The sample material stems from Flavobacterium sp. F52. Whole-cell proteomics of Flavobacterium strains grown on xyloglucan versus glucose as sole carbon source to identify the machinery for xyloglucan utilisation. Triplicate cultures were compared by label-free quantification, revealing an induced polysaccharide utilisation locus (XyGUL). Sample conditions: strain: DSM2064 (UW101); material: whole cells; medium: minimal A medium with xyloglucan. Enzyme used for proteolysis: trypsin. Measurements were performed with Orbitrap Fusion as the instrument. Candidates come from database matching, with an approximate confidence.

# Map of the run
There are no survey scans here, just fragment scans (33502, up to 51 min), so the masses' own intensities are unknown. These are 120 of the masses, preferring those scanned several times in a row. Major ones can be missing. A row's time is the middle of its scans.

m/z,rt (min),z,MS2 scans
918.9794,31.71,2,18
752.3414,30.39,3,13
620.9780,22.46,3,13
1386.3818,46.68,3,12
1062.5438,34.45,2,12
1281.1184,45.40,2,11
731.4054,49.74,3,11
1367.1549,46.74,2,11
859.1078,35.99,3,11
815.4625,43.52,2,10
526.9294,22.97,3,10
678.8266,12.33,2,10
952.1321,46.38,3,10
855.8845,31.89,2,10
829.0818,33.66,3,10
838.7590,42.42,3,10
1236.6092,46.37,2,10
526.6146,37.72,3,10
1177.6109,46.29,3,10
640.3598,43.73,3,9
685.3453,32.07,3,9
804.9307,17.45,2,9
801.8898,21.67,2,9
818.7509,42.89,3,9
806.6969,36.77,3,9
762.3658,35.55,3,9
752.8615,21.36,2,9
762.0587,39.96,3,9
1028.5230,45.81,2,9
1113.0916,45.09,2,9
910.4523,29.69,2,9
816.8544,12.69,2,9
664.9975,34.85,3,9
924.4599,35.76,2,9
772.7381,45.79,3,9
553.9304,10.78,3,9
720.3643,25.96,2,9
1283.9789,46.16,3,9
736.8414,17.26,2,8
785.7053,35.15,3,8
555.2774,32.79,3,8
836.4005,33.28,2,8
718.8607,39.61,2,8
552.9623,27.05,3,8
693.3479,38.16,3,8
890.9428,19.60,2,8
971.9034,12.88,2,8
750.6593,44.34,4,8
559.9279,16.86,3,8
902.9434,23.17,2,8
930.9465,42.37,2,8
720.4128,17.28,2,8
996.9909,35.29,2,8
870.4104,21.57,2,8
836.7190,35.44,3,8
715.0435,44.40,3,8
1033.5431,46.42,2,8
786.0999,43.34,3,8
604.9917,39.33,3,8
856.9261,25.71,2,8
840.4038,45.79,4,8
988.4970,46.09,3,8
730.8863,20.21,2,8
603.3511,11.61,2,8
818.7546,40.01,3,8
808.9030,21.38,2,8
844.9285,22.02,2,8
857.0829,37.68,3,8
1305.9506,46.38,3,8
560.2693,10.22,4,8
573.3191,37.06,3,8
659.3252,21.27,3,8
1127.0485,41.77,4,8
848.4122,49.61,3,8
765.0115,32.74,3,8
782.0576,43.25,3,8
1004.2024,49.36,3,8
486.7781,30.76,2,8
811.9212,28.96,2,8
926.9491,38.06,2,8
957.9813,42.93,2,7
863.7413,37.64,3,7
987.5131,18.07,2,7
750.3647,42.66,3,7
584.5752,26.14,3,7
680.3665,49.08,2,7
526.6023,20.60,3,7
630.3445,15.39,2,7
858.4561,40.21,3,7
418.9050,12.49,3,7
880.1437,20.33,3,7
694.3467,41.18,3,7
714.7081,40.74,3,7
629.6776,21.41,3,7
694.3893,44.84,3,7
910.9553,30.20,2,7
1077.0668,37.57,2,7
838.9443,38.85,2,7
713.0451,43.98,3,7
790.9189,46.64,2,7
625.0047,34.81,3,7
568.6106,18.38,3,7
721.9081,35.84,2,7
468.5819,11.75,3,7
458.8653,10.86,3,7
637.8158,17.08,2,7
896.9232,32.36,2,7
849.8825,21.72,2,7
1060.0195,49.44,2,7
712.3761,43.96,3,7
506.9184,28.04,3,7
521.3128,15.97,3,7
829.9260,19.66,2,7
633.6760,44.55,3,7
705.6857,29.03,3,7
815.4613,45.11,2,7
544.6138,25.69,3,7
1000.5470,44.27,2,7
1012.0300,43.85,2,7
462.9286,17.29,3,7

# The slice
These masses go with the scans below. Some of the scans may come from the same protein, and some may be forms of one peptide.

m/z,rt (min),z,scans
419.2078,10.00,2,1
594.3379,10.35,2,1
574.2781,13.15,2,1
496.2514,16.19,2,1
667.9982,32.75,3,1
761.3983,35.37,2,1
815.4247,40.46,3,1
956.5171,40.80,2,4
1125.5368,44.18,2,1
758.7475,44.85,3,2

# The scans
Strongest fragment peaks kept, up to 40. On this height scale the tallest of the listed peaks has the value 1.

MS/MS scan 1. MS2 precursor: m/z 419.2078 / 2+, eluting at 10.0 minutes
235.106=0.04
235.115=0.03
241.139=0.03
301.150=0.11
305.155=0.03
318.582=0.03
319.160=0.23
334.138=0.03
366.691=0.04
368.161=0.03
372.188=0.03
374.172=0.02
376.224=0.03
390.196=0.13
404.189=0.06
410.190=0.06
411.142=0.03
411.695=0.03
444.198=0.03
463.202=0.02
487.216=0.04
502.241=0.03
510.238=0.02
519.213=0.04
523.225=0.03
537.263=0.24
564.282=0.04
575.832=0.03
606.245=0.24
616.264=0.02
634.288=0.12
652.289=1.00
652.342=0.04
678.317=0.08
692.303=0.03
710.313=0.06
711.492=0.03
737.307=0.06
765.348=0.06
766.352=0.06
Candidate: GKDFADGK - very strong
Marked peaks: y3 (319.160), y4 (390.196), y5 (537.263), y6 (652.289), b3 (301.150), b6 (634.288), y4-18 (372.188), b6-18 (616.264), DFA internal (334.138)

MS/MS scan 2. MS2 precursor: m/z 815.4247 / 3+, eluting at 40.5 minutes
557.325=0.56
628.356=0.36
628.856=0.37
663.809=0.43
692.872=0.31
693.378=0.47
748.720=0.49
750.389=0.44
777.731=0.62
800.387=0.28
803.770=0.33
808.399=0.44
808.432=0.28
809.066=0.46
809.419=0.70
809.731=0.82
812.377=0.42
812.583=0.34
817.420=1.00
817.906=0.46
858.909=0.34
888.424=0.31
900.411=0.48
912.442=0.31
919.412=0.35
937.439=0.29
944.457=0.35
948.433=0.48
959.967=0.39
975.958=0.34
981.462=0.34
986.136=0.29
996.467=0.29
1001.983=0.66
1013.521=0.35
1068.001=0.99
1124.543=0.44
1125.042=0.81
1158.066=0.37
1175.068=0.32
Candidate: LSLKDLYTIAHEN[+0.9840]GELNLQSGK - moderate
Marked peaks: y12^2+ (663.809), y17^2+ (944.457), y18^2+ (1001.983), y20^3+ (748.720), y21^3+ (777.731), b5 (557.325), b11^2+ (628.356), b12^2+ (692.872), b13^2+ (750.389), b18^2+ (1013.521), parent-18^3+ (809.419), b11^2+ M+1 (628.856), b12^2+ M+1 (693.378)

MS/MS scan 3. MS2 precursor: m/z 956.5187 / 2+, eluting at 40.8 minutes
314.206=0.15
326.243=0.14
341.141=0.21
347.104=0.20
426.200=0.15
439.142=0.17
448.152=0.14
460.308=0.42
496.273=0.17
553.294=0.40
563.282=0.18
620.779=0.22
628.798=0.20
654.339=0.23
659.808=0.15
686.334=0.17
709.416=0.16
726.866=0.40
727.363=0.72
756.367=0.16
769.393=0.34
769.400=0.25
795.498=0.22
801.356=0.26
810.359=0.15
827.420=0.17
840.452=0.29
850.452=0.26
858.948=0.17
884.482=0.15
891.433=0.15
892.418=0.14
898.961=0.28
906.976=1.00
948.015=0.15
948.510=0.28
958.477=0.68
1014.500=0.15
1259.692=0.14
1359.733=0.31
Candidate: VPQDITDQEVDLVLISK - strong
Marked peaks: y4 (460.308), y12 (1359.733), y16^2+ (906.976), b5 (553.294), b6 (654.339), LIS internal (314.206), LVL internal (326.243), PQD internal (341.141)

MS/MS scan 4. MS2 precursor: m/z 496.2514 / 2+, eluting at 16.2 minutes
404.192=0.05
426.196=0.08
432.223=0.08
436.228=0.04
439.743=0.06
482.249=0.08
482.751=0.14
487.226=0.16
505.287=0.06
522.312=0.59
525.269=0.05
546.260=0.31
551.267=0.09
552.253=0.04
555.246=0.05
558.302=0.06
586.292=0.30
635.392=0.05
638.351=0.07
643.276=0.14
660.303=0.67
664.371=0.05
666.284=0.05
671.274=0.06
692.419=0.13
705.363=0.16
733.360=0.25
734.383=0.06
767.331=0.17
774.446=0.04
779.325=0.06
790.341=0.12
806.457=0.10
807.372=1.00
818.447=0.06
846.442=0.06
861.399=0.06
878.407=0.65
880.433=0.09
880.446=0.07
Candidate: LAFNNQER - very strong
Marked peaks: y3 (432.223), y4 (546.260), y5 (660.303), y6 (807.372), y6^2+ (404.192), y7 (878.407), y5-17 (643.276), y6-17 (790.341)

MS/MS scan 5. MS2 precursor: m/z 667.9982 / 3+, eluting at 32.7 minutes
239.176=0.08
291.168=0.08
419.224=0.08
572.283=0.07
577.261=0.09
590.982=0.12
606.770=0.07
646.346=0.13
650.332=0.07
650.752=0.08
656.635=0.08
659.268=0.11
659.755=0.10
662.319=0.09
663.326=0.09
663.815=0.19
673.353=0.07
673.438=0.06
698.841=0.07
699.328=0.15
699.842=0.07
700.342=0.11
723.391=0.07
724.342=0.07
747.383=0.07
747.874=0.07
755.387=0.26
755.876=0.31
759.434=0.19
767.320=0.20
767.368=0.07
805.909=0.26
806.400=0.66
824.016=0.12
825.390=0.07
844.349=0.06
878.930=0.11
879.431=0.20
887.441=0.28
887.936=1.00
Candidate: DLYTIAHENGELNLQSGK - very strong
Marked peaks: y3 (291.168), y4 (419.224), y6 (646.346), y7 (759.434), y12^2+ (663.326), y13^2+ (698.841), y14^2+ (755.387), y15^2+ (805.909), y16^2+ (887.441), y16-17^2+ (878.930), parent-17^3+ (662.319), y16-17^2+ M+1 (879.431)

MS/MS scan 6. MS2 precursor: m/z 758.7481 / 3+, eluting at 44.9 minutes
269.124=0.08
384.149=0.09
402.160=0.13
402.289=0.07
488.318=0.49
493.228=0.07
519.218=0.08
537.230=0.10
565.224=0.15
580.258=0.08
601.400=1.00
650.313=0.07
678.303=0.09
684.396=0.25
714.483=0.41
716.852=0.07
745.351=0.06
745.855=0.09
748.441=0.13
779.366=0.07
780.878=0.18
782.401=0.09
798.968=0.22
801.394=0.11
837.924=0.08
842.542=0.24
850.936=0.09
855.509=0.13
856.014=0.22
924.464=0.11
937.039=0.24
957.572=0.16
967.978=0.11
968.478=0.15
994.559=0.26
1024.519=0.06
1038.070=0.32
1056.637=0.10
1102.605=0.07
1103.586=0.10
Candidate: AGASDYITKPVDVDQLLSLLR - very strong
Marked peaks: y4 (488.318), y5 (601.400), y6 (714.483), y7 (842.542), y8 (957.572), y9 (1056.637), y12^2+ (684.396), y13^2+ (748.441), y14^2+ (798.968), y15^2+ (855.509), y16^2+ (937.039), y17^2+ (994.559), y18^2+ (1038.070), b5 (402.160), b6 (565.224), b7 (678.303), b14^2+ (716.852), b15^2+ (780.878), b4-18 (269.124), b5-18 (384.149), a6 (537.230), a7 (650.313), DYIT internal (493.228), y15^2+ M+1 (856.014)

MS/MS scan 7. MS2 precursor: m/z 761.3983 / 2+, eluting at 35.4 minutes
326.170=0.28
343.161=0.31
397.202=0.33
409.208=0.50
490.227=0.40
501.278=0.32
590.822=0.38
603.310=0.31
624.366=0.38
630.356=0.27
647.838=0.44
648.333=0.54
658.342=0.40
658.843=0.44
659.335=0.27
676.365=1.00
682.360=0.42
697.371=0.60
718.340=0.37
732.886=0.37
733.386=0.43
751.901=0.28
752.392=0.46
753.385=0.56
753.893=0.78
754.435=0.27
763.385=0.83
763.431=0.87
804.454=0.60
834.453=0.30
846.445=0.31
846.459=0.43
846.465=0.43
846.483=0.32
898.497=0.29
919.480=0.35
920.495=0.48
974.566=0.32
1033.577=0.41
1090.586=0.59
Candidate: GAVDFLDKPVAFDK - very strong
Marked peaks: y3 (409.208), y6 (676.365), y7 (804.454), y8 (919.480), y11^2+ (647.838), y12^2+ (697.371), y13^2+ (732.886), b4 (343.161), b5 (490.227), b6 (603.310), b7 (718.340), b8 (846.445), y6-17 (659.335), parent-18^2+ (752.392), y13^2+ M+1 (733.386)

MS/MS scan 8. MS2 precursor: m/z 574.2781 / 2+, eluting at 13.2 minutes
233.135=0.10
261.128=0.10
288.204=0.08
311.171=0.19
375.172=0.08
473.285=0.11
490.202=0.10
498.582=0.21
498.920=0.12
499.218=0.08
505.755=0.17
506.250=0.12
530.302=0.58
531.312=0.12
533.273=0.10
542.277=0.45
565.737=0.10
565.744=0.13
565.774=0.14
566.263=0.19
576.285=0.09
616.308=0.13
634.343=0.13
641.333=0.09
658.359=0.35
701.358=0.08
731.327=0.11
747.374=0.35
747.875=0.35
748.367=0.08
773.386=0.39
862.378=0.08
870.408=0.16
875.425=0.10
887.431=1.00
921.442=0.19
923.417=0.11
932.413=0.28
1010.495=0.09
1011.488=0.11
Candidate: M[+15.9949]INDQGGQIR - very strong
Marked peaks: y2 (288.204), y4 (473.285), y5 (530.302), y6 (658.359), y7 (773.386), y8 (887.431), b2 (261.128), b3 (375.172), b4 (490.202), y6-17 (641.333), y8-17 (870.408), b3-64 (311.171), a2 (233.135), parent-17^2+ (565.774)

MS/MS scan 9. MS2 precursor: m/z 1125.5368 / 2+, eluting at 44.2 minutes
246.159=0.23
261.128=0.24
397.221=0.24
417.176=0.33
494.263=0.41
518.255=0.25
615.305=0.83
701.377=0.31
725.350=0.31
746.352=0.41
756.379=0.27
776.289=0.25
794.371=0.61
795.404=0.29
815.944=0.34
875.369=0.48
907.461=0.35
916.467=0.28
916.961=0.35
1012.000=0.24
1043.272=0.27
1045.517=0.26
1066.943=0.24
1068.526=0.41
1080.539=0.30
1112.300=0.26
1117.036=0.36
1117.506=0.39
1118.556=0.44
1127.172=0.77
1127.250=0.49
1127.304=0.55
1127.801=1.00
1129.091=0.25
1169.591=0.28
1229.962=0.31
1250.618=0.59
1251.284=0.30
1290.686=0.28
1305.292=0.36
Candidate: N[+0.9840]STDLEDVFLAHIGGADTFAR - moderate
Marked peaks: y2 (246.159), y4 (494.263), y8 (794.371), y9 (907.461), y15^2+ (795.404), y17^2+ (916.467), b7 (776.289), b8 (875.369), b10-18 (1117.506), parent-17^2+ (1117.036), y17^2+ M+1 (916.961)

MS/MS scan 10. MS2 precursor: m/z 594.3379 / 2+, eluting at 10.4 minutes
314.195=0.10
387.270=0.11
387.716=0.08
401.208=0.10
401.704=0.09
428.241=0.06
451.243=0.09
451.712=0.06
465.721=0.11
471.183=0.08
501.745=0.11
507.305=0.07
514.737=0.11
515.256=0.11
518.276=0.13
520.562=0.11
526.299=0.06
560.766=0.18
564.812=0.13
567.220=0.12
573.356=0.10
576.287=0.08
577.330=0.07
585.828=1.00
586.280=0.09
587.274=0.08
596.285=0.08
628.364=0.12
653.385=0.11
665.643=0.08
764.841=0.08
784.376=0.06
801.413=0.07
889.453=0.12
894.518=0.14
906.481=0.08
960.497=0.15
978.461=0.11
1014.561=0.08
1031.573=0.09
Candidate: RHQLHEVIR - very strong
Marked peaks: y3 (387.270), y5 (653.385), y7 (894.518), y8 (1031.573), b6 (801.413), b6^2+ (401.208), y8-17 (1014.561), b4-17 (518.276), b6-17 (784.376), parent-17^2+ (585.828)

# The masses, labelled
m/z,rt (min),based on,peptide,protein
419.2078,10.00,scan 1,GKDFADGK,xylA
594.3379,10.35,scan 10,RHQLHEVIR,starch synthase (A0A1G5CD06)
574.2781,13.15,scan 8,M[+15.9949]INDQGGQIR,starch synthase (A0A1G5CD06)
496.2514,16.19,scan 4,LAFNNQER,-
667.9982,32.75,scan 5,DLYTIAHENGELNLQSGK,xylA
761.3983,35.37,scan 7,GAVDFLDKPVAFDK,histidine kinase (A0AAC9D404)
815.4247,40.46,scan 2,LSLKDLYTIAHEN[+0.9840]GELNLQSGK (uncertain),"xylA, if the peptide is right"
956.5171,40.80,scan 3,VPQDITDQEVDLVLISK,-
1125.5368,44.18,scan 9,N[+0.9840]STDLEDVFLAHIGGADTFAR (uncertain),"xylA, if the peptide is right"
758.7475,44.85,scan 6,AGASDYITKPVDVDQLLSLLR,histidine kinase (A0AAC9D404)

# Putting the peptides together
- Scans 1 and 5: 2 peptides of Xylose isomerase (xylA, A0A444VT62, Flavobacterium anhuiense). These scans cover residues 400-407 and 412-429 of its 441 residues. Scans 2 and 9 may belong here too.
- Scans 6 and 7: 2 peptides of histidine kinase (barA_2, A0AAC9D404, Flavobacterium anhuiense). These scans cover residues 889-902 and 1160-1180 of its 1187 residues.
- Scans 8 and 10: 2 peptides of starch synthase (glgA_2, A0A1G5CD06, Flavobacterium anhuiense). These scans cover residues 32-41 and 54-62 of its 268 residues.